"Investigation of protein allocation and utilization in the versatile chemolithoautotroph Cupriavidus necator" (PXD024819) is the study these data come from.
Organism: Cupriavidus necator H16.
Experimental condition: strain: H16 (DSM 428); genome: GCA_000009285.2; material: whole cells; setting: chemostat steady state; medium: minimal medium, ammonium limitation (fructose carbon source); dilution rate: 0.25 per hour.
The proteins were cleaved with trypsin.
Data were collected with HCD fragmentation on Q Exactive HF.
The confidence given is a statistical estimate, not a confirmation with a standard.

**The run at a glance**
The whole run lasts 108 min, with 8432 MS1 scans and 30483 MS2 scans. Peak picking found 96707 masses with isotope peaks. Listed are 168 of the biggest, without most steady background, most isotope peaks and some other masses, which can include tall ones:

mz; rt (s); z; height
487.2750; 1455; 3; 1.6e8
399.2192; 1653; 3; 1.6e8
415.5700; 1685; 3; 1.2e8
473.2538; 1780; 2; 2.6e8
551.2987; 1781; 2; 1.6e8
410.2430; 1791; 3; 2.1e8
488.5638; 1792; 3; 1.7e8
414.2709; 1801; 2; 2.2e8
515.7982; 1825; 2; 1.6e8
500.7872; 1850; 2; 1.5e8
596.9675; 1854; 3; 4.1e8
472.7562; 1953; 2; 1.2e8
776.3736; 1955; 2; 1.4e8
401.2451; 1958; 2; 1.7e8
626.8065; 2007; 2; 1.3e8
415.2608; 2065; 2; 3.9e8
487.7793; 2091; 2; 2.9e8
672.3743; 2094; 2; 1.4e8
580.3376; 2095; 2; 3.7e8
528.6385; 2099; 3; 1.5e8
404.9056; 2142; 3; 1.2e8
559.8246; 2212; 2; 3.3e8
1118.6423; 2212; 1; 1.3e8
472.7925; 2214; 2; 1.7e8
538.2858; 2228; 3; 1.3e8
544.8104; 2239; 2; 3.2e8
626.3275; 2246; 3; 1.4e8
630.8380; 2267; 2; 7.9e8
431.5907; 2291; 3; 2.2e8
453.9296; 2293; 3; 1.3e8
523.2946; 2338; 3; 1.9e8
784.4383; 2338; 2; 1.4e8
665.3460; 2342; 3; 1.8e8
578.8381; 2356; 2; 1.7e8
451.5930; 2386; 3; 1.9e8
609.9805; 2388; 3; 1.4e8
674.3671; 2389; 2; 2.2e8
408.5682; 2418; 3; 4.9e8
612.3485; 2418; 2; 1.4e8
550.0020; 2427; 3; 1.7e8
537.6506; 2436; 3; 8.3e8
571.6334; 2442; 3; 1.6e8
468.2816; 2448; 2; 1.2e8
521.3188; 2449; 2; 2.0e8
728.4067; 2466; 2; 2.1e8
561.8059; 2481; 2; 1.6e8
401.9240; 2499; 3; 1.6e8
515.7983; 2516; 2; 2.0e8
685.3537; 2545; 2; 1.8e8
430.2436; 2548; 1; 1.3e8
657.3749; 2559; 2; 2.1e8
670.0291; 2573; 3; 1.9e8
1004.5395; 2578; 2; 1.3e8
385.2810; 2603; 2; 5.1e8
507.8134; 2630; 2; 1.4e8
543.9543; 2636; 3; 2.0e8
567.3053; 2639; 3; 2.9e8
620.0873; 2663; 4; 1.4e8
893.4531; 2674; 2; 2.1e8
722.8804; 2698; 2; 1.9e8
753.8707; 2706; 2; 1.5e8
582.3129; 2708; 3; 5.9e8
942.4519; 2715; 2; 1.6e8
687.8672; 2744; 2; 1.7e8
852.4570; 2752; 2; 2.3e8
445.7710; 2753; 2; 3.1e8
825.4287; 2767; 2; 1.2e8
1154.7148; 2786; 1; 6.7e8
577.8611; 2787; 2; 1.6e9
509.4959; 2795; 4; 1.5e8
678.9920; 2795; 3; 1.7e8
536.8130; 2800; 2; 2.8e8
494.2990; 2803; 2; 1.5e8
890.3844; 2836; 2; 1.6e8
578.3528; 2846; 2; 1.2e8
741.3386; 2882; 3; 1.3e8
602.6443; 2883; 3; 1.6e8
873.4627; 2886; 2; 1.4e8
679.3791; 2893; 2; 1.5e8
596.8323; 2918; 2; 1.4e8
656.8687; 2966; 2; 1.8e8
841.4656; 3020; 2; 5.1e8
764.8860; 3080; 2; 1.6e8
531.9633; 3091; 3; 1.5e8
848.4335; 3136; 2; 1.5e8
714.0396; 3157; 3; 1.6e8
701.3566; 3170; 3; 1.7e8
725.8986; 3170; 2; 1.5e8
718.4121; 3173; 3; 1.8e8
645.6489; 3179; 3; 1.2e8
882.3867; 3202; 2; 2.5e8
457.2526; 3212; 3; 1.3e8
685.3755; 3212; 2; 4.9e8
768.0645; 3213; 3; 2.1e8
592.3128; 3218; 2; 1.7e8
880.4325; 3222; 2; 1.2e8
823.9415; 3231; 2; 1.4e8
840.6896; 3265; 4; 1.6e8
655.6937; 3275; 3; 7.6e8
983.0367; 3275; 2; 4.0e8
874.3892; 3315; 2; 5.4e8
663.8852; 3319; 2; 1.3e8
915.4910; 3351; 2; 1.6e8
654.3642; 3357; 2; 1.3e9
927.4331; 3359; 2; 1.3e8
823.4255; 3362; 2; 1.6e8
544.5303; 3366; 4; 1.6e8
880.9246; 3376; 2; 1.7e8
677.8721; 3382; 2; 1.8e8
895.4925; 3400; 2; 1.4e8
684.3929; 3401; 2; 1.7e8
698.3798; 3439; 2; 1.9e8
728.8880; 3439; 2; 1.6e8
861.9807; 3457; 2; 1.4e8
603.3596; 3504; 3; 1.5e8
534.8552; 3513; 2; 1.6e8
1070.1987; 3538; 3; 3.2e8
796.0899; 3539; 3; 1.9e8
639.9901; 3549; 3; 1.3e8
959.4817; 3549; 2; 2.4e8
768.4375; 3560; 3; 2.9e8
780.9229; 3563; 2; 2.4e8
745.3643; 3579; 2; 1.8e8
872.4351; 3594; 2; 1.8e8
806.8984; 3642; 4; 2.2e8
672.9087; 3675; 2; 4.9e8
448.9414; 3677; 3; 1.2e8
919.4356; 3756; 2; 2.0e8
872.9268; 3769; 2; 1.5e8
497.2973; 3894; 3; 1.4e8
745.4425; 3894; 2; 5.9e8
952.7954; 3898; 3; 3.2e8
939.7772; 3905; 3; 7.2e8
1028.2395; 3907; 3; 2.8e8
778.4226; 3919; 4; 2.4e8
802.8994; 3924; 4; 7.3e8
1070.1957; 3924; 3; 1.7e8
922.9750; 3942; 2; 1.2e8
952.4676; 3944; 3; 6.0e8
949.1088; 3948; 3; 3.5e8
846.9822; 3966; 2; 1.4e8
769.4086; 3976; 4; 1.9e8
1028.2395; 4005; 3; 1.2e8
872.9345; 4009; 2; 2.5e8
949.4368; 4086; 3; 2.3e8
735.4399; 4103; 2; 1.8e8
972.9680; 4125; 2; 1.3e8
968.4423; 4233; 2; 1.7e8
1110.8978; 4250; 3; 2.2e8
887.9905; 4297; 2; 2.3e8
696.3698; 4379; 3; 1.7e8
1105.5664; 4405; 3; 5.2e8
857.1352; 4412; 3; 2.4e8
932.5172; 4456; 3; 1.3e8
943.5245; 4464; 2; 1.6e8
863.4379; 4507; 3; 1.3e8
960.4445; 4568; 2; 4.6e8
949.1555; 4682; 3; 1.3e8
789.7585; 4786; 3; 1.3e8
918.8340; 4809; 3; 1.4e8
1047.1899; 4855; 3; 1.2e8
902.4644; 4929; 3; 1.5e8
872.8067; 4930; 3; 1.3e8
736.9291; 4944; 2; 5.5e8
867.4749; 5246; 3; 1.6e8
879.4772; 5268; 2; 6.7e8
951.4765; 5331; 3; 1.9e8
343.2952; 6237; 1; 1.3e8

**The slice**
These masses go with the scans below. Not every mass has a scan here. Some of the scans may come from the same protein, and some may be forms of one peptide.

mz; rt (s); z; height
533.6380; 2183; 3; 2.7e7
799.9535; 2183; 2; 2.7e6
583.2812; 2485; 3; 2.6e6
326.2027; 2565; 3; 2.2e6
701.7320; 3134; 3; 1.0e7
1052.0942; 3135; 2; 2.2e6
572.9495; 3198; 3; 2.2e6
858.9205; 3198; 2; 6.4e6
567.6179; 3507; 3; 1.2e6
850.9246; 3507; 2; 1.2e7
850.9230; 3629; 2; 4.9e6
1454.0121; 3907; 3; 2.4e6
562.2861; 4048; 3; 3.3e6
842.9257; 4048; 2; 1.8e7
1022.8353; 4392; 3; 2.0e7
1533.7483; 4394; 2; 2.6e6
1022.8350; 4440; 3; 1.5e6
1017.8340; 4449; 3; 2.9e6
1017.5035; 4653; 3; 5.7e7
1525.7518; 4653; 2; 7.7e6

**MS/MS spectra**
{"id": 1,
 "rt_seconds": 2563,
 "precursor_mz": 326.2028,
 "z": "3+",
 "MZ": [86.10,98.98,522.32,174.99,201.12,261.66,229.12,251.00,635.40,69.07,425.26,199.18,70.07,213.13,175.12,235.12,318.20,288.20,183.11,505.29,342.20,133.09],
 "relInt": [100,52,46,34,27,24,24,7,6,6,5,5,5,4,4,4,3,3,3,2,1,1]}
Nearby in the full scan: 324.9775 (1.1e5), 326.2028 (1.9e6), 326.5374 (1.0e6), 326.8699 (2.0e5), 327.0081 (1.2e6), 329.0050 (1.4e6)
Leading candidate: IDLLPHLR
Confidence: 99%
Protein: Hydrogenase maturation factor HypB (hypB, P31902)
Assigned peaks:
| m/z | ion |
|---|---|
| 70.07 | imm(P) |
| 86.10 | imm(L/I) |
| 175.12 | y1 |
| 201.12 | a2 |
| 213.13 | y3 2+ |
| 229.12 | b2 |
| 235.12 | int. PH |
| 261.66 | y4 2+ |
| 288.20 | y2 |
| 318.20 | y5 2+ |
| 342.20 | b3 |
| 425.26 | y3 |
| 505.29 | y4-NH3 |
| 522.32 | y4 |
| 635.40 | y5 |

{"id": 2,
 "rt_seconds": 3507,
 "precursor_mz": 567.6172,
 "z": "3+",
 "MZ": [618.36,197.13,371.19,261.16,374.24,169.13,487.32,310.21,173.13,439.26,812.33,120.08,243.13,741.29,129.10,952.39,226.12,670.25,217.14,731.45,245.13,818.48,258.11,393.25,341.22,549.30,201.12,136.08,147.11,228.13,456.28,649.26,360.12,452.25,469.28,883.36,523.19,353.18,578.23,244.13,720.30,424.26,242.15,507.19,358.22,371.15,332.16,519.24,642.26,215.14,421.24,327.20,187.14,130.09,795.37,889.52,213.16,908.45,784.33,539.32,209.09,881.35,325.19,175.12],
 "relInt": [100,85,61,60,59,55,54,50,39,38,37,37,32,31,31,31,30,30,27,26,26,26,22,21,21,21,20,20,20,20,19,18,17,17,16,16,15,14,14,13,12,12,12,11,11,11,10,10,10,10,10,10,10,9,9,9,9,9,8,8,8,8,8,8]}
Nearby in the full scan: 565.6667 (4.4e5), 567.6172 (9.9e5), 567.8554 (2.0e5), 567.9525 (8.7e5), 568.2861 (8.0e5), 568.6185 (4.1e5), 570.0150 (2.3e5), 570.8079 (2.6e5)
Leading candidate: YPDM(ox)FAAASLMILNK
Confidence: 99%
Protein: Hydrogenase maturation factor HypB (hypB, P31902)
Assigned peaks:
| m/z | ion |
|---|---|
| 120.08 | imm(F) |
| 129.10 | y1-H2O |
| 130.09 | y1-NH3 |
| 136.08 | imm(Y) |
| 147.11 | y1 |
| 244.13 | y2-NH3 |
| 261.16 | y2 |
| 332.16 | int. SLM |
| 341.22 | int. ILN |
| 358.22 | int. LMI |
| 360.12 | int. PDM(ox) |
| 374.24 | y3 |
| 487.32 | y4 |
| 507.19 | int. PDM(ox)F |
| 523.19 | b4 |
| 578.23 | int. PDM(ox)FA |
| 618.36 | y5 |
| 642.26 | a5 |
| 649.26 | int. PDM(ox)FAA |
| 670.25 | b5 |
| 731.45 | y6 |
| 741.29 | b6 |
| 784.33 | a7 |
| 812.33 | b7 |
| 818.48 | y7 |
| 883.36 | b8 |
| 889.52 | y8 |
| 952.39 | b9-H2O |

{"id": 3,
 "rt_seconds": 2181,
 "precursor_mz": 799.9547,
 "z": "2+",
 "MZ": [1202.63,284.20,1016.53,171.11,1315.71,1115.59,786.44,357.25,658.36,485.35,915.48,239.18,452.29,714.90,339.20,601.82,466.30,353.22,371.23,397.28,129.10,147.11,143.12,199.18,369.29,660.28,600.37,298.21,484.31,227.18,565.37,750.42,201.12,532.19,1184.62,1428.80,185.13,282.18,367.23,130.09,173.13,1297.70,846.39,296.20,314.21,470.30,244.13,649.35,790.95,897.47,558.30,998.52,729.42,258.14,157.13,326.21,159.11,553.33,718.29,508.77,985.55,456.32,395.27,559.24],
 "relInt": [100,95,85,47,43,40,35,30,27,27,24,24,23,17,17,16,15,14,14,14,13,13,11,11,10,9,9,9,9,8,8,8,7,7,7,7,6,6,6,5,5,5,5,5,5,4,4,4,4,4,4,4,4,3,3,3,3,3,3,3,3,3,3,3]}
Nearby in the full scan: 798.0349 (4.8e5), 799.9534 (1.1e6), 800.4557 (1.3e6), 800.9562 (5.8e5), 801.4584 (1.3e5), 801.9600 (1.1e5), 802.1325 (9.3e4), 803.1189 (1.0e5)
Leading candidate: VAILSVTEGEDKPLK
Confidence: 99%
Protein: Hydrogenase maturation factor HypB (hypB, P31902)
Assigned peaks:
| m/z | ion |
|---|---|
| 129.10 | y1-H2O |
| 130.09 | y1-NH3 |
| 143.12 | a2 |
| 147.11 | y1 |
| 157.13 | int. AI-CO |
| 171.11 | b2 |
| 173.13 | int. LS-CO |
| 185.13 | int. AI |
| 199.18 | int. IL-CO |
| 201.12 | int. LS |
| 227.18 | int. IL |
| 244.13 | int. DK |
| 284.20 | b3 |
| 296.20 | int. ILS-H2O |
| 298.21 | int. AIL |
| 314.21 | int. ILS |
| 357.25 | y3 |
| 369.29 | a4 |
| 397.28 | b4 |
| 456.32 | a5 |
| 466.30 | b5-H2O |
| 484.31 | b5 |
| 485.35 | y4 |
| 508.77 | y9 2+ |
| 558.30 | y10 2+ |
| 565.37 | b6-H2O |
| 600.37 | y5 |
| 601.82 | y11 2+ |
| 649.35 | y12-H2O 2+ |
| 658.36 | y12 2+ |
| 714.90 | y13 2+ |
| 729.42 | y6 |
| 750.42 | y14 2+ |
| 786.44 | y7 |
| 790.95 | p-H2O 2+ |
| 897.47 | y8-H2O |
| 915.48 | y8 |
| 998.52 | y9-H2O |
| 1016.53 | y9 |
| 1115.59 | y10 |
| 1184.62 | y11-H2O |
| 1202.63 | y11 |
| 1297.70 | y12-H2O |
| 1315.71 | y12 |
| 1428.80 | y13 |

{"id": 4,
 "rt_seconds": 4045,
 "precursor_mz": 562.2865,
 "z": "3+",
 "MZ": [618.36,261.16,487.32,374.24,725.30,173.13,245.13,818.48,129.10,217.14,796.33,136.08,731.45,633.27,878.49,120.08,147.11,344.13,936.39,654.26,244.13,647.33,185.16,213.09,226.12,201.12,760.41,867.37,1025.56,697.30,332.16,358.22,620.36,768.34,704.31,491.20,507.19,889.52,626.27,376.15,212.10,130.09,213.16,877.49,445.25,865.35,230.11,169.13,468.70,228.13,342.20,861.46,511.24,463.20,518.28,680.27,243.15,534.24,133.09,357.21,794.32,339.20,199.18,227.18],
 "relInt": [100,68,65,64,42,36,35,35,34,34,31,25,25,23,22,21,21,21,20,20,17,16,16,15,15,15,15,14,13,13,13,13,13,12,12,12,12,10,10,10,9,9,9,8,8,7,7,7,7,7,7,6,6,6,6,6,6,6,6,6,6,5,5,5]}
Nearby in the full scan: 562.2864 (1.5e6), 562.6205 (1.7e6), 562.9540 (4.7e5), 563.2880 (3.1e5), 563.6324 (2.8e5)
Against scan 2, the neutral mass is about 15.99 Da lighter. Recurring here: scan 2's y1, y2, y3, y4, y5, y6, y7 and y8. Moved by the same mass: that scan's b4 to 507.19, b5 to 654.26, b6 to 725.30, b7 to 796.33, b8 to 867.37.
Leading candidate: YPDMFAAASLMILNK
Confidence: 98%
Protein: Hydrogenase maturation factor HypB (hypB, P31902)
Assigned peaks:
| m/z | ion |
|---|---|
| 120.08 | imm(F) |
| 129.10 | y1-H2O |
| 130.09 | y1-NH3 |
| 136.08 | imm(Y) |
| 147.11 | y1 |
| 173.13 | int. SL-CO |
| 199.18 | int. IL-CO |
| 201.12 | int. SL |
| 212.10 | int. AAS-H2O |
| 213.09 | int. PD |
| 217.14 | int. LM-CO |
| 227.18 | int. IL |
| 228.13 | int. LN |
| 230.11 | int. AAS |
| 243.15 | y2-H2O |
| 244.13 | y2-NH3 |
| 245.13 | int. LM |
| 261.16 | y2 |
| 332.16 | int. SLM |
| 344.13 | int. PDM |
| 357.21 | y3-NH3 |
| 358.22 | int. LMI |
| 374.24 | y3 |
| 376.15 | b3 |
| 445.25 | int. SLMI |
| 487.32 | y4 |
| 491.20 | int. PDMF |
| 507.19 | b4 |
| 618.36 | y5 |
| 626.27 | a5 |
| 633.27 | int. PDMFAA |
| 654.26 | b5 |
| 697.30 | a6 |
| 725.30 | b6 |
| 731.45 | y6 |
| 768.34 | a7 |
| 796.33 | b7 |
| 818.48 | y7 |
| 867.37 | b8 |
| 889.52 | y8 |
| 936.39 | b9-H2O |

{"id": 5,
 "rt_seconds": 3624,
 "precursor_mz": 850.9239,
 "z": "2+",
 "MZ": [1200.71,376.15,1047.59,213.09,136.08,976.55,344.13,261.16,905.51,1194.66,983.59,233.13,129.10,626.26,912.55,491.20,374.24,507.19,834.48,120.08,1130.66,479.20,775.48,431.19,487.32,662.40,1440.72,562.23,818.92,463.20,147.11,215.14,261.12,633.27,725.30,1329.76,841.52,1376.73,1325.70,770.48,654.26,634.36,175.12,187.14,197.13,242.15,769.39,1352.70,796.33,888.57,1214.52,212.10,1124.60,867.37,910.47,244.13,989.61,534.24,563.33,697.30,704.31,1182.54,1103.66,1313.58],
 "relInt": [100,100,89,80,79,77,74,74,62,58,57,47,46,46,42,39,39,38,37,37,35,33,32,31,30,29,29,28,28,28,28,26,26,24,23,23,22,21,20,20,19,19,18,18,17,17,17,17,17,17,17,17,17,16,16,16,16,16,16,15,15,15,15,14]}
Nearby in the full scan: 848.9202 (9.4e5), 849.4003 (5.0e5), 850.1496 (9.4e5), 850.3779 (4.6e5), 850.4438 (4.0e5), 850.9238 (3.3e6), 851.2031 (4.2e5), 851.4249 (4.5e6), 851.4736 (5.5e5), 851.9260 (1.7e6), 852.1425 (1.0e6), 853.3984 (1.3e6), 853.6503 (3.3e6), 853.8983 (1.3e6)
Same neutral mass as scan 2, in a different charge state, but 2 min later. A modification may sit on another residue here, which would move the fragments between the two sites. Shared peaks include scan 2's y1, y2, y3 and y4.
Leading candidate: YPDMFAAASLM(ox)ILNK
Confidence: 99%
Protein: Hydrogenase maturation factor HypB (hypB, P31902)
Assigned peaks:
| m/z | ion |
|---|---|
| 120.08 | imm(F) |
| 129.10 | y1-H2O |
| 136.08 | imm(Y) |
| 147.11 | y1 |
| 213.09 | int. PD |
| 233.13 | a2 |
| 244.13 | y2-NH3 |
| 261.12 | b2 |
| 261.16 | y2 |
| 344.13 | int. PDM |
| 374.24 | y3 |
| 376.15 | b3 |
| 479.20 | a4 |
| 487.32 | y4 |
| 491.20 | int. PDMF |
| 507.19 | b4 |
| 562.23 | int. PDMFA |
| 626.26 | a5 |
| 633.27 | int. PDMFAA |
| 634.36 | y5 |
| 654.26 | b5 |
| 697.30 | a6 |
| 725.30 | b6 |
| 769.39 | y14 2+ |
| 770.48 | y7-CH4SO |
| 796.33 | b7 |
| 818.92 | p-CH4SO 2+ |
| 834.48 | y7 |
| 841.52 | y8-CH4SO |
| 867.37 | b8 |
| 905.51 | y8 |
| 912.55 | y9-CH4SO |
| 976.55 | y9 |
| 983.59 | y10-CH4SO |
| 1047.59 | y10 |
| 1130.66 | y11-CH4SO |
| 1194.66 | y11 |
| 1214.52 | b11 |
| 1325.70 | y12 |
| 1376.73 | y13-CH4SO |

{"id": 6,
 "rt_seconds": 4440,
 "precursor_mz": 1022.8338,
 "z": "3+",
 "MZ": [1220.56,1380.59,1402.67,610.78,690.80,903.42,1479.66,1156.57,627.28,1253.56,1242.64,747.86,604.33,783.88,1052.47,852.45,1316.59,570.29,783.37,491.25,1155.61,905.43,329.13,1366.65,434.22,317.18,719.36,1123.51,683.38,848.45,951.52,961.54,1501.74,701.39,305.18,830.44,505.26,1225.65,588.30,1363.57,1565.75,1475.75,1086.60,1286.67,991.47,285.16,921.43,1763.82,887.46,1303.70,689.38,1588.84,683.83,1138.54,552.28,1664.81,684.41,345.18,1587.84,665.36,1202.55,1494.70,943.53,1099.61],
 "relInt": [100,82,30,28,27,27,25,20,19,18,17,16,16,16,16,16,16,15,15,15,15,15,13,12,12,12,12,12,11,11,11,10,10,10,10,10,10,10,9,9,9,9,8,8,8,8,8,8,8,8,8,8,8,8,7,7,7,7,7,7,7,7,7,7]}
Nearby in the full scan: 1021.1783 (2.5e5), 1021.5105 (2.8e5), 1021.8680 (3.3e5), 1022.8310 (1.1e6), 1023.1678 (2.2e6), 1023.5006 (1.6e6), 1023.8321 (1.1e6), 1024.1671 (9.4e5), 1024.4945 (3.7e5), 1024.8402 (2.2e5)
Leading candidate: SSGIGSVLFIENVGNLVC(cam)PAM(ox)WDLGESAK
Confidence: 99%
Protein: Hydrogenase maturation factor HypB (hypB, P31902)
Assigned peaks:
| m/z | ion |
|---|---|
| 285.16 | int. GNL |
| 305.18 | y3 |
| 317.18 | a4 |
| 329.13 | int. C(cam)PA |
| 345.18 | b4 |
| 434.22 | y4 |
| 491.25 | y5 |
| 570.29 | b7-H2O |
| 588.30 | b7 |
| 604.33 | y6 |
| 610.78 | y11 2+ |
| 683.38 | b8-H2O |
| 690.80 | y12 2+ |
| 701.39 | b8 |
| 719.36 | y7 |
| 830.44 | b9-H2O |
| 848.45 | b9 |
| 905.43 | y8 |
| 943.53 | b10-H2O |
| 961.54 | b10 |
| 1052.47 | y9 |
| 1123.51 | y10 |
| 1156.57 | y11-CH4SO |
| 1202.55 | y11-H2O |
| 1220.56 | y11 |
| 1286.67 | b13-NH3 |
| 1303.70 | b13 |
| 1316.59 | y12-CH4SO |
| 1363.57 | y12-NH3 |
| 1380.59 | y12 |
| 1479.66 | y13 |
| 1587.84 | b16 |
| 1588.84 | b16 isotope |
| 1763.82 | y16 |

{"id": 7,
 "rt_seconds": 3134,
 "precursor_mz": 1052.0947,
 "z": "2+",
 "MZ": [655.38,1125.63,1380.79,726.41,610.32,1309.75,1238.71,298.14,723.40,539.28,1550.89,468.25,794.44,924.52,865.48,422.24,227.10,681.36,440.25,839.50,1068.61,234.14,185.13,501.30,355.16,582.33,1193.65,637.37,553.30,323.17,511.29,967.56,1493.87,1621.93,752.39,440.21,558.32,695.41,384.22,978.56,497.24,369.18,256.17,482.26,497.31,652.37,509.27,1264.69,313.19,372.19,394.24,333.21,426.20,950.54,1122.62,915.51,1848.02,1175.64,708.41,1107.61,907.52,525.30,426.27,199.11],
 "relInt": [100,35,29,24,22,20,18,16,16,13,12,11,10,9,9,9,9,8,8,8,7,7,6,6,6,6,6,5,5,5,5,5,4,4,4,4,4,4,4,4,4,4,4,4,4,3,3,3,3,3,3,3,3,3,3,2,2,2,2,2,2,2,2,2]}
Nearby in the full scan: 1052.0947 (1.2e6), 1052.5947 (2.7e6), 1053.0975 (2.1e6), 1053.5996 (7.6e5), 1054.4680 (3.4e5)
Leading candidate: IAAPEAGIAALGTQLAPGPAVSK
Confidence: 99%
Protein: Hydrogenase maturation factor HypB (hypB, P31902)
Assigned peaks:
| m/z | ion |
|---|---|
| 185.13 | b2 |
| 199.11 | int. PE-CO |
| 227.10 | int. PE |
| 234.14 | y2 |
| 256.17 | b3 |
| 298.14 | int. APE |
| 313.19 | int. QLA |
| 323.17 | int. APGP |
| 333.21 | y3 |
| 355.16 | int. PEAG |
| 369.18 | int. AAPE |
| 422.24 | int. PGPAV |
| 468.25 | int. PEAGI |
| 482.26 | b5 |
| 501.30 | y5 |
| 509.27 | int. PGPAVS |
| 525.30 | a6 |
| 539.28 | int. PEAGIA |
| 553.30 | b6 |
| 558.32 | y6 |
| 582.33 | a7 |
| 610.32 | b7 |
| 637.37 | y7-H2O |
| 655.38 | y7 |
| 695.41 | a8 |
| 708.41 | y8-H2O |
| 723.40 | b8 |
| 726.41 | y8 |
| 794.44 | b9 |
| 839.50 | y9 |
| 865.48 | b10 |
| 915.51 | y20-H2O 2+ |
| 924.52 | y20 2+ |
| 950.54 | y10-NH3 |
| 967.56 | y10 |
| 978.56 | b11 |
| 1068.61 | y11 |
| 1107.61 | y12-H2O |
| 1125.63 | y12 |
| 1238.71 | y13 |
| 1264.69 | b14 |
| 1309.75 | y14 |
| 1380.79 | y15 |
| 1493.87 | y16 |
| 1550.89 | y17 |
| 1621.93 | y18 |
| 1848.02 | y20 |

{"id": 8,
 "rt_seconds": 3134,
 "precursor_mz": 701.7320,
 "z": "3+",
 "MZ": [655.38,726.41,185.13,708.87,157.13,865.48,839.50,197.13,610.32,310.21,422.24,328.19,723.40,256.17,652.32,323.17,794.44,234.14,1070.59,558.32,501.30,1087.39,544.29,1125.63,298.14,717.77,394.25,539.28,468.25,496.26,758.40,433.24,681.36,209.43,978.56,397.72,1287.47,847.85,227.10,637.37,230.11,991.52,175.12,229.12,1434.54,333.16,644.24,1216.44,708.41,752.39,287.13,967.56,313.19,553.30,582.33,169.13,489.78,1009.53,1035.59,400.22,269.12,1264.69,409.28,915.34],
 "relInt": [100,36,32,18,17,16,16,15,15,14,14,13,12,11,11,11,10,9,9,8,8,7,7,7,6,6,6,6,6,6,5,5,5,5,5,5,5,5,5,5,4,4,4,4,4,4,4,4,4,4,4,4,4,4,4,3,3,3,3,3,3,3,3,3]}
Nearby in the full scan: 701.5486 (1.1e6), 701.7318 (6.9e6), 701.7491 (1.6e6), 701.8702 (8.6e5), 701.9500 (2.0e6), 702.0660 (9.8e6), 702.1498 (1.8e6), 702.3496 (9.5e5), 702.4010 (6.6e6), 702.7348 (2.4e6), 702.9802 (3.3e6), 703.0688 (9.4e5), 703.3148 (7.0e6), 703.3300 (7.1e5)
Same neutral mass as scan 7, at another charge and at about the same time. The peaks in common include that scan's y2, y5, y6, y7, y8, y9, y10 and y12.
Leading candidate: IAAPEAGIAALGTQLAPGPAVSK
Confidence: 99%
Protein: Hydrogenase maturation factor HypB (hypB, P31902)
Assigned peaks:
| m/z | ion |
|---|---|
| 157.13 | a2 |
| 185.13 | b2 |
| 227.10 | int. PE |
| 230.11 | int. TQ |
| 234.14 | y2 |
| 256.17 | b3 |
| 269.12 | int. GTQ-H2O |
| 287.13 | int. GTQ |
| 298.14 | int. APE |
| 313.19 | int. QLA |
| 323.17 | int. APGP |
| 328.19 | y7 2+ |
| 400.22 | int. LGTQ |
| 422.24 | int. PGPAV |
| 468.25 | int. PEAGI |
| 501.30 | y5 |
| 539.28 | int. PEAGIA |
| 553.30 | b6 |
| 558.32 | y6 |
| 582.33 | a7 |
| 610.32 | b7 |
| 637.37 | y7-H2O |
| 655.38 | y7 |
| 708.41 | y8-H2O |
| 723.40 | b8 |
| 726.41 | y8 |
| 794.44 | b9 |
| 839.50 | y9 |
| 865.48 | b10 |
| 967.56 | y10 |
| 978.56 | b11 |
| 1035.59 | b12 |
| 1125.63 | y12 |
| 1264.69 | b14 |

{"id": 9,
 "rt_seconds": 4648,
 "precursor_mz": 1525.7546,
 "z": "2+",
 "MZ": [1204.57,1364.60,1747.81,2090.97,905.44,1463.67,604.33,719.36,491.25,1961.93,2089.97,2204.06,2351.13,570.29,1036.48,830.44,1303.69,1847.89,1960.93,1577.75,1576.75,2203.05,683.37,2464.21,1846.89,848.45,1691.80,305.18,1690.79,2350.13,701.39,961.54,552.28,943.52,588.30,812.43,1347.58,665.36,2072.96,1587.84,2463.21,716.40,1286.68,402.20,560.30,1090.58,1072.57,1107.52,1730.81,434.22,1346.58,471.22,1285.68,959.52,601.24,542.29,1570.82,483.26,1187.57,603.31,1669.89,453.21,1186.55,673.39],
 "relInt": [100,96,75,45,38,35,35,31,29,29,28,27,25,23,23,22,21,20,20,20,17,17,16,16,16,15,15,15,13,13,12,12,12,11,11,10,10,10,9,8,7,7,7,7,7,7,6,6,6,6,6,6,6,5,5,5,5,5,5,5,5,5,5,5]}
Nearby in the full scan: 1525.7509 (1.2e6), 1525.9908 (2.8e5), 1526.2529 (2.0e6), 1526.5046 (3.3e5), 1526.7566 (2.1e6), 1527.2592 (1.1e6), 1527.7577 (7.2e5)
Against scan 6, the neutral mass is about 15.98 Da lighter. Recurring here: that scan's b13, b16, y3, y4, y5, y6, y7 and y8. Shifted by that mass: scan 6's y9 to 1036.48, y10 to 1107.52, y11 to 1204.57, y12 to 1364.60, y13 to 1463.67.
Leading candidate: SSGIGSVLFIENVGNLVC(cam)PAMWDLGESAK
Confidence: 99%
Protein: Hydrogenase maturation factor HypB (hypB, P31902)
Assigned peaks:
| m/z | ion |
|---|---|
| 305.18 | y3 |
| 402.20 | b5 |
| 434.22 | y4 |
| 471.22 | b6-H2O |
| 491.25 | y5 |
| 560.30 | a7 |
| 570.29 | b7-H2O |
| 588.30 | b7 |
| 601.24 | int. PAMWD |
| 604.33 | y6 |
| 673.39 | a8 |
| 683.37 | b8-H2O |
| 701.39 | b8 |
| 719.36 | y7 |
| 830.44 | b9-H2O |
| 848.45 | b9 |
| 905.44 | y8 |
| 943.52 | b10-H2O |
| 961.54 | b10 |
| 1036.48 | y9 |
| 1072.57 | b11-H2O |
| 1090.58 | b11 |
| 1107.52 | y10 |
| 1186.55 | y11-H2O |
| 1204.57 | y11 |
| 1285.68 | b13-H2O |
| 1286.68 | b13-H2O isotope |
| 1303.69 | b13 |
| 1346.58 | y12-H2O |
| 1347.58 | y12-NH3 |
| 1364.60 | y12 |
| 1463.67 | y13 |
| 1570.82 | b16-NH3 |
| 1576.75 | y14 |
| 1577.75 | y14 isotope |
| 1587.84 | b16 |
| 1669.89 | b17-NH3 |
| 1690.79 | y15 |
| 1691.80 | y15 isotope |
| 1747.81 | y16 |
| 1846.89 | y17 |
| 1847.89 | y17 isotope |
| 1960.93 | y18 |
| 1961.93 | y18 isotope |
| 2072.96 | y19-NH3 |
| 2089.97 | y19 |
| 2090.97 | y19 isotope |
| 2203.05 | y20 |
| 2204.06 | y20 isotope |
| 2350.13 | y21 |
| 2351.13 | y21 isotope |
| 2463.21 | y22 |
| 2464.21 | y22 isotope |

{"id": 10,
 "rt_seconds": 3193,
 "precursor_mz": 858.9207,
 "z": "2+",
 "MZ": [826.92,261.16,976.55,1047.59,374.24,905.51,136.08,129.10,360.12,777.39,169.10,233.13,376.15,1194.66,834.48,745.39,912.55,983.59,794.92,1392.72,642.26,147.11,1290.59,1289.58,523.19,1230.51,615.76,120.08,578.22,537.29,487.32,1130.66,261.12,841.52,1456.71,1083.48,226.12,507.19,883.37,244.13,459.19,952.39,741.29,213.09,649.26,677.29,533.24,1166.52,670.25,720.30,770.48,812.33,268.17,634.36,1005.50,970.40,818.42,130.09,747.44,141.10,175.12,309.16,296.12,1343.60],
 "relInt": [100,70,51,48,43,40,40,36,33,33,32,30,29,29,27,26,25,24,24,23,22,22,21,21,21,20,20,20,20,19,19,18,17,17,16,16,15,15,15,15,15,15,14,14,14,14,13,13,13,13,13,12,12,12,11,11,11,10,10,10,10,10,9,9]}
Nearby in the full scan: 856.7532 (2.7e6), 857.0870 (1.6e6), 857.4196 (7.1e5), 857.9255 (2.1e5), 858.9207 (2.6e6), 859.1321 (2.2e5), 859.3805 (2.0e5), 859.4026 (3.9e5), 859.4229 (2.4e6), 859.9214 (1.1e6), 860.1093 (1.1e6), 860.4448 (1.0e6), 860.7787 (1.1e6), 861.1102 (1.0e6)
Against scan 5, this peptide measures about 15.99 Da heavier. Recurring here: scan 5's y3, y4, y5, y7, y8, y9, y10 and y11. Moved by the same mass: scan 5's b4 to 523.19, b5 to 670.25, b6 to 741.29, b7 to 812.33, b8 to 883.37.
Leading candidate: YPDM(ox)FAAASLM(ox)ILNK
Confidence: 99%
Protein: Hydrogenase maturation factor HypB (hypB, P31902)
Assigned peaks:
| m/z | ion |
|---|---|
| 120.08 | imm(F) |
| 129.10 | y1-H2O |
| 130.09 | y1-NH3 |
| 136.08 | imm(Y) |
| 147.11 | y1 |
| 213.09 | int. PD |
| 233.13 | a2 |
| 244.13 | y2-NH3 |
| 261.12 | b2 |
| 261.16 | y2 |
| 360.12 | int. PDM(ox) |
| 374.24 | y3 |
| 376.15 | b3 |
| 459.19 | b4-CH4SO |
| 487.32 | y4 |
| 507.19 | int. PDM(ox)F |
| 523.19 | b4 |
| 634.36 | y5 |
| 642.26 | a5 |
| 670.25 | b5 |
| 677.29 | b6-CH4SO |
| 741.29 | b6 |
| 745.39 | y14-CH4SO 2+ |
| 747.44 | y6 |
| 770.48 | y7-CH4SO |
| 777.39 | y14 2+ |
| 812.33 | b7 |
| 826.92 | p-CH4SO 2+ |
| 834.48 | y7 |
| 841.52 | y8-CH4SO |
| 883.37 | b8 |
| 905.51 | y8 |
| 912.55 | y9-CH4SO |
| 952.39 | b9-H2O |
| 970.40 | b9 |
| 976.55 | y9 |
| 983.59 | y10-CH4SO |
| 1047.59 | y10 |
| 1083.48 | b10 |
| 1130.66 | y11-CH4SO |
| 1166.52 | b11-CH4SO |
| 1194.66 | y11 |
| 1230.51 | b11 |
| 1343.60 | b12 |
| 1392.72 | y13-CH4SO |

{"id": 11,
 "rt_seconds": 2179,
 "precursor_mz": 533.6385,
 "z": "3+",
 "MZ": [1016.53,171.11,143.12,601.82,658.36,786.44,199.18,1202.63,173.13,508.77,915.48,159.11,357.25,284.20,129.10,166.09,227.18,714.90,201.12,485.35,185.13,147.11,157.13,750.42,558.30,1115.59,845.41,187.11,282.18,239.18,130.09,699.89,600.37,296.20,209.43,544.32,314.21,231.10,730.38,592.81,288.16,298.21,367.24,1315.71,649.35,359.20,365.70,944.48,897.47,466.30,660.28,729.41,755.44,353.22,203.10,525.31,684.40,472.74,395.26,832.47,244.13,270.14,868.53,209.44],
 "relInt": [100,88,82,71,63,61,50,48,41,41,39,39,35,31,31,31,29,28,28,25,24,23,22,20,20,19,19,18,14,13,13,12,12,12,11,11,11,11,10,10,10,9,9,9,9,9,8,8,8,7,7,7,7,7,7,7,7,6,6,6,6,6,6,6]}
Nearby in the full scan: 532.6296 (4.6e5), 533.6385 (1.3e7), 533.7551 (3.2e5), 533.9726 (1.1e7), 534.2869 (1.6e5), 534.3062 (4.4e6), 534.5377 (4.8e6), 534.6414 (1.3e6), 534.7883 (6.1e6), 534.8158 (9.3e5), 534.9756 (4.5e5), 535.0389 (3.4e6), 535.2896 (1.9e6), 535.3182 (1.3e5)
The same neutral mass as scan 3, at another charge and at about the same time. The peaks in common include scan 3's y10, y10 2+, y11, y11 2+, y12, y12 2+, y13 2+ and y14 2+.
Leading candidate: VAILSVTEGEDKPLK
Confidence: 99%
Protein: Hydrogenase maturation factor HypB (hypB, P31902)
Assigned peaks:
| m/z | ion |
|---|---|
| 129.10 | y1-H2O |
| 130.09 | y1-NH3 |
| 143.12 | a2 |
| 147.11 | y1 |
| 157.13 | int. AI-CO |
| 159.11 | int. SV-CO |
| 171.11 | b2 |
| 173.13 | int. LS-CO |
| 185.13 | int. AI |
| 187.11 | int. SV |
| 199.18 | int. IL-CO |
| 201.12 | int. LS |
| 203.10 | int. TE-CO |
| 227.18 | int. IL |
| 231.10 | int. TE |
| 244.13 | int. DK |
| 270.14 | int. SVT-H2O |
| 284.20 | b3 |
| 288.16 | int. SVT |
| 296.20 | int. ILS-H2O |
| 298.21 | int. AIL |
| 314.21 | int. ILS |
| 357.25 | y3 |
| 466.30 | b5-H2O |
| 485.35 | y4 |
| 508.77 | y9 2+ |
| 558.30 | y10 2+ |
| 592.81 | y11-H2O 2+ |
| 600.37 | y5 |
| 601.82 | y11 2+ |
| 649.35 | y12-H2O 2+ |
| 658.36 | y12 2+ |
| 714.90 | y13 2+ |
| 729.41 | y6 |
| 750.42 | y14 2+ |
| 786.44 | y7 |
| 897.47 | y8-H2O |
| 915.48 | y8 |
| 1016.53 | y9 |
| 1115.59 | y10 |
| 1202.63 | y11 |
| 1315.71 | y12 |

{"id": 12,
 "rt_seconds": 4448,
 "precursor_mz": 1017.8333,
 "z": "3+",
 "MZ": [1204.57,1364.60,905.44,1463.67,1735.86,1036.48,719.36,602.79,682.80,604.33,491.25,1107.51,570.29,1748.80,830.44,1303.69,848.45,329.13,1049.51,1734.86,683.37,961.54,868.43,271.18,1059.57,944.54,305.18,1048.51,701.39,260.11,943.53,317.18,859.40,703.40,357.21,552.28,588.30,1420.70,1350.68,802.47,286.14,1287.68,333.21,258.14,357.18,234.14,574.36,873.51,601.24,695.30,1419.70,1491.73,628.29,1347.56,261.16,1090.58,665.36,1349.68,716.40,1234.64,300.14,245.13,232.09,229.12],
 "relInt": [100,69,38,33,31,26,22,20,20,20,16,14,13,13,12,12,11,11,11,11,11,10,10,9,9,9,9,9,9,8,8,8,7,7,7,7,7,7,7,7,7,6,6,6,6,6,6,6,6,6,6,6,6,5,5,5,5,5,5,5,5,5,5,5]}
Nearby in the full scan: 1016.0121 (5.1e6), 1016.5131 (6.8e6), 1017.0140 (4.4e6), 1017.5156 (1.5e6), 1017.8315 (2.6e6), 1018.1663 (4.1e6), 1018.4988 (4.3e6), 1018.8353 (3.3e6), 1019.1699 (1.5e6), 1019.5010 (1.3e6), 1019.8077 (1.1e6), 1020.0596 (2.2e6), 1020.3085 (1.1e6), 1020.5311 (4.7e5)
Relative to scan 9, this peptide measures about 0.98 Da heavier. Shared peaks include scan 9's y6, y7, y8, y9, y10, y11, y12 and y13. Shifted by that mass: that scan's y16 to 1748.80.
Leading candidate: SSGIGSVLFIENVGN(deam)LVC(cam)PAMWDLGESAK
Confidence: 95%
Protein: Hydrogenase maturation factor HypB (hypB, P31902)
Assigned peaks:
| m/z | ion |
|---|---|
| 229.12 | int. N(deam)L |
| 232.09 | b3 |
| 258.14 | int. SGI |
| 260.11 | int. VC(cam) |
| 261.16 | int. LF |
| 286.14 | int. GN(deam)L |
| 300.14 | int. PAM |
| 305.18 | y3 |
| 329.13 | int. C(cam)PA |
| 357.18 | int. IEN |
| 357.21 | int. IGSV |
| 491.25 | y5 |
| 570.29 | b7-H2O |
| 588.30 | b7 |
| 601.24 | int. PAMWD |
| 602.79 | y11 2+ |
| 604.33 | y6 |
| 682.80 | y12 2+ |
| 683.37 | b8-H2O |
| 701.39 | b8 |
| 719.36 | y7 |
| 830.44 | b9-H2O |
| 848.45 | b9 |
| 905.44 | y8 |
| 943.53 | b10-H2O |
| 944.54 | b10-H2O isotope |
| 961.54 | b10 |
| 1036.48 | y9 |
| 1090.58 | b11 |
| 1107.51 | y10 |
| 1204.57 | y11 |
| 1303.69 | b13 |
| 1347.56 | y12-NH3 |
| 1364.60 | y12 |
| 1463.67 | y13 |
| 1748.80 | y16 |

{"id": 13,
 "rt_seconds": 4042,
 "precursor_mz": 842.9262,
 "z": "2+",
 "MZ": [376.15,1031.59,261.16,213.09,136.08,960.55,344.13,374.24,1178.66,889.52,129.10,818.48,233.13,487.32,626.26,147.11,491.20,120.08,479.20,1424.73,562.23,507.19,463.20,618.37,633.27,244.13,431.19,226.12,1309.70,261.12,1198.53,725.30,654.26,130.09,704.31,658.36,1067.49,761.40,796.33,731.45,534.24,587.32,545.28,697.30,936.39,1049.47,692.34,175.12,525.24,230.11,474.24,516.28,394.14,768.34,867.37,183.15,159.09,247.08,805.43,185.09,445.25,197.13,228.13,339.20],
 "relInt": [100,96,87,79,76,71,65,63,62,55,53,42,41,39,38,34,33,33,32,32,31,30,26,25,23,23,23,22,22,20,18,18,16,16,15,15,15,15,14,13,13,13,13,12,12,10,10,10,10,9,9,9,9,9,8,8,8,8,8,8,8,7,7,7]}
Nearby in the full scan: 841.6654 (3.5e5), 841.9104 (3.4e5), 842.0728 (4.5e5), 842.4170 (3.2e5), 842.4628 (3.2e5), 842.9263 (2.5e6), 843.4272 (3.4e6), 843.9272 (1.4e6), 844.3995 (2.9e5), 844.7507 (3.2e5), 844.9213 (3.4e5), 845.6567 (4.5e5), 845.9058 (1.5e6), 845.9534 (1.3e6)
Same neutral mass as scan 4, at another charge and at about the same time. The peaks in common include scan 4's y1, y2, y3, y4, y5, y6, y7 and y8.
Leading candidate: YPDMFAAASLMILNK
Confidence: 99%
Protein: Hydrogenase maturation factor HypB (hypB, P31902)
Assigned peaks:
| m/z | ion |
|---|---|
| 120.08 | imm(F) |
| 129.10 | y1-H2O |
| 130.09 | y1-NH3 |
| 136.08 | imm(Y) |
| 147.11 | y1 |
| 185.09 | int. PD-CO |
| 213.09 | int. PD |
| 228.13 | int. LN |
| 230.11 | int. AAS |
| 233.13 | a2 |
| 244.13 | y2-NH3 |
| 247.08 | int. DM |
| 261.12 | b2 |
| 261.16 | y2 |
| 344.13 | int. PDM |
| 374.24 | y3 |
| 376.15 | b3 |
| 394.14 | int. DMF |
| 445.25 | int. SLMI |
| 479.20 | a4 |
| 487.32 | y4 |
| 491.20 | int. PDMF |
| 507.19 | b4 |
| 562.23 | int. PDMFA |
| 618.37 | y5 |
| 626.26 | a5 |
| 633.27 | int. PDMFAA |
| 654.26 | b5 |
| 697.30 | a6 |
| 725.30 | b6 |
| 731.45 | y6 |
| 761.40 | y14 2+ |
| 768.34 | a7 |
| 796.33 | b7 |
| 818.48 | y7 |
| 867.37 | b8 |
| 889.52 | y8 |
| 936.39 | b9-H2O |
| 960.55 | y9 |
| 1031.59 | y10 |
| 1049.47 | b10-H2O |
| 1067.49 | b10 |
| 1178.66 | y11 |
| 1198.53 | b11 |
| 1309.70 | y12 |
| 1424.73 | y13 |

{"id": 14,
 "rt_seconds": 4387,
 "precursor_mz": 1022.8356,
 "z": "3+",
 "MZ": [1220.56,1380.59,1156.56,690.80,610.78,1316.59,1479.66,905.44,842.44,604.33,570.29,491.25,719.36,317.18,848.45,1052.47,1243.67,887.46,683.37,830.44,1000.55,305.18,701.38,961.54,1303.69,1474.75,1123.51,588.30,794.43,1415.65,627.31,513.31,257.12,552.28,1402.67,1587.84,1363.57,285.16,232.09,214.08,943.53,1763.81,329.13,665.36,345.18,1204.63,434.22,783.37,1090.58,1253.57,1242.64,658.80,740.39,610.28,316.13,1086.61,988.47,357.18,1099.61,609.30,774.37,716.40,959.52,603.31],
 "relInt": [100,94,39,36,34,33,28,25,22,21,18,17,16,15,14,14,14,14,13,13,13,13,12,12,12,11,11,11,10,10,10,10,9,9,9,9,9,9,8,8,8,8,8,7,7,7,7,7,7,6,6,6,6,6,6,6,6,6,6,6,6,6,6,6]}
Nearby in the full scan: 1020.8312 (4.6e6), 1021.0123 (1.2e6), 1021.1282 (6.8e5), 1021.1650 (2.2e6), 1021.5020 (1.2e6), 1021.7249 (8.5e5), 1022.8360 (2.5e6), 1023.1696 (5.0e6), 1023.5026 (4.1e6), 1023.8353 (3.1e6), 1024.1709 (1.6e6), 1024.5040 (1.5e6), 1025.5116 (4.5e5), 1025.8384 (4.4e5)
The same precursor as scan 6. Shared peaks include scan 6's y9, y10, y11, y11 2+, y12, y12 2+, y13 and y16.
Leading candidate: SSGIGSVLFIENVGNLVC(cam)PAM(ox)WDLGESAK
Confidence: 99%
Protein: Hydrogenase maturation factor HypB (hypB, P31902)
Assigned peaks:
| m/z | ion |
|---|---|
| 214.08 | b3-H2O |
| 232.09 | b3 |
| 285.16 | int. GNL |
| 305.18 | y3 |
| 316.13 | int. PAM(ox) |
| 317.18 | a4 |
| 329.13 | int. C(cam)PA |
| 345.18 | b4 |
| 357.18 | int. IEN |
| 434.22 | y4 |
| 491.25 | y5 |
| 570.29 | b7-H2O |
| 588.30 | b7 |
| 604.33 | y6 |
| 610.78 | y11 2+ |
| 658.80 | y12-CH4SO 2+ |
| 683.37 | b8-H2O |
| 690.80 | y12 2+ |
| 701.38 | b8 |
| 719.36 | y7 |
| 830.44 | b9-H2O |
| 848.45 | b9 |
| 905.44 | y8 |
| 943.53 | b10-H2O |
| 961.54 | b10 |
| 988.47 | y9-CH4SO |
| 1052.47 | y9 |
| 1090.58 | b11 |
| 1123.51 | y10 |
| 1156.56 | y11-CH4SO |
| 1204.63 | b12 |
| 1220.56 | y11 |
| 1303.69 | b13 |
| 1316.59 | y12-CH4SO |
| 1363.57 | y12-NH3 |
| 1380.59 | y12 |
| 1474.75 | b15 |
| 1479.66 | y13 |
| 1587.84 | b16 |
| 1763.81 | y16 |

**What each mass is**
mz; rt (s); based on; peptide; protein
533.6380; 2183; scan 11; VAILSVTEGEDKPLK; hypB
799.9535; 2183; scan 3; VAILSVTEGEDKPLK; hypB
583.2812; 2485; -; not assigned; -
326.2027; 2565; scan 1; IDLLPHLR; hypB
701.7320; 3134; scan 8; IAAPEAGIAALGTQLAPGPAVSK; hypB
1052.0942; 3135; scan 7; IAAPEAGIAALGTQLAPGPAVSK; hypB
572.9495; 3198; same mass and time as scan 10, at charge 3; YPDM(ox)FAAASLM(ox)ILNK; hypB
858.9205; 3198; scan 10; YPDM(ox)FAAASLM(ox)ILNK; hypB
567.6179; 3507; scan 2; YPDM(ox)FAAASLMILNK; hypB
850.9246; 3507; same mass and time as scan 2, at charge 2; YPDM(ox)FAAASLMILNK; hypB
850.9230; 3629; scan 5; YPDMFAAASLM(ox)ILNK; hypB
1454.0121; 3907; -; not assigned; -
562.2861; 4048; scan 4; YPDMFAAASLMILNK; hypB
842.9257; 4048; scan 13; YPDMFAAASLMILNK; hypB
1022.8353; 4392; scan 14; SSGIGSVLFIENVGNLVC(cam)PAM(ox)WDLGESAK; hypB
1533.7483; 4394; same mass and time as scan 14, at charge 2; SSGIGSVLFIENVGNLVC(cam)PAM(ox)WDLGESAK; hypB
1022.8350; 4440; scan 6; SSGIGSVLFIENVGNLVC(cam)PAM(ox)WDLGESAK; hypB
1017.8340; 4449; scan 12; SSGIGSVLFIENVGN(deam)LVC(cam)PAMWDLGESAK; hypB
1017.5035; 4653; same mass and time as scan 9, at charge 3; SSGIGSVLFIENVGNLVC(cam)PAMWDLGESAK; hypB
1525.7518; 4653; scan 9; SSGIGSVLFIENVGNLVC(cam)PAMWDLGESAK; hypB

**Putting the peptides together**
- Scans 1, 2, 3, 4, 5, 6, 7, 8, 9, 10, 11, 12, 13 and 14: 5 peptides of Hydrogenase maturation factor HypB (hypB, P31902). These scans cover residues 214-280 and 337-359 of its 361 residues.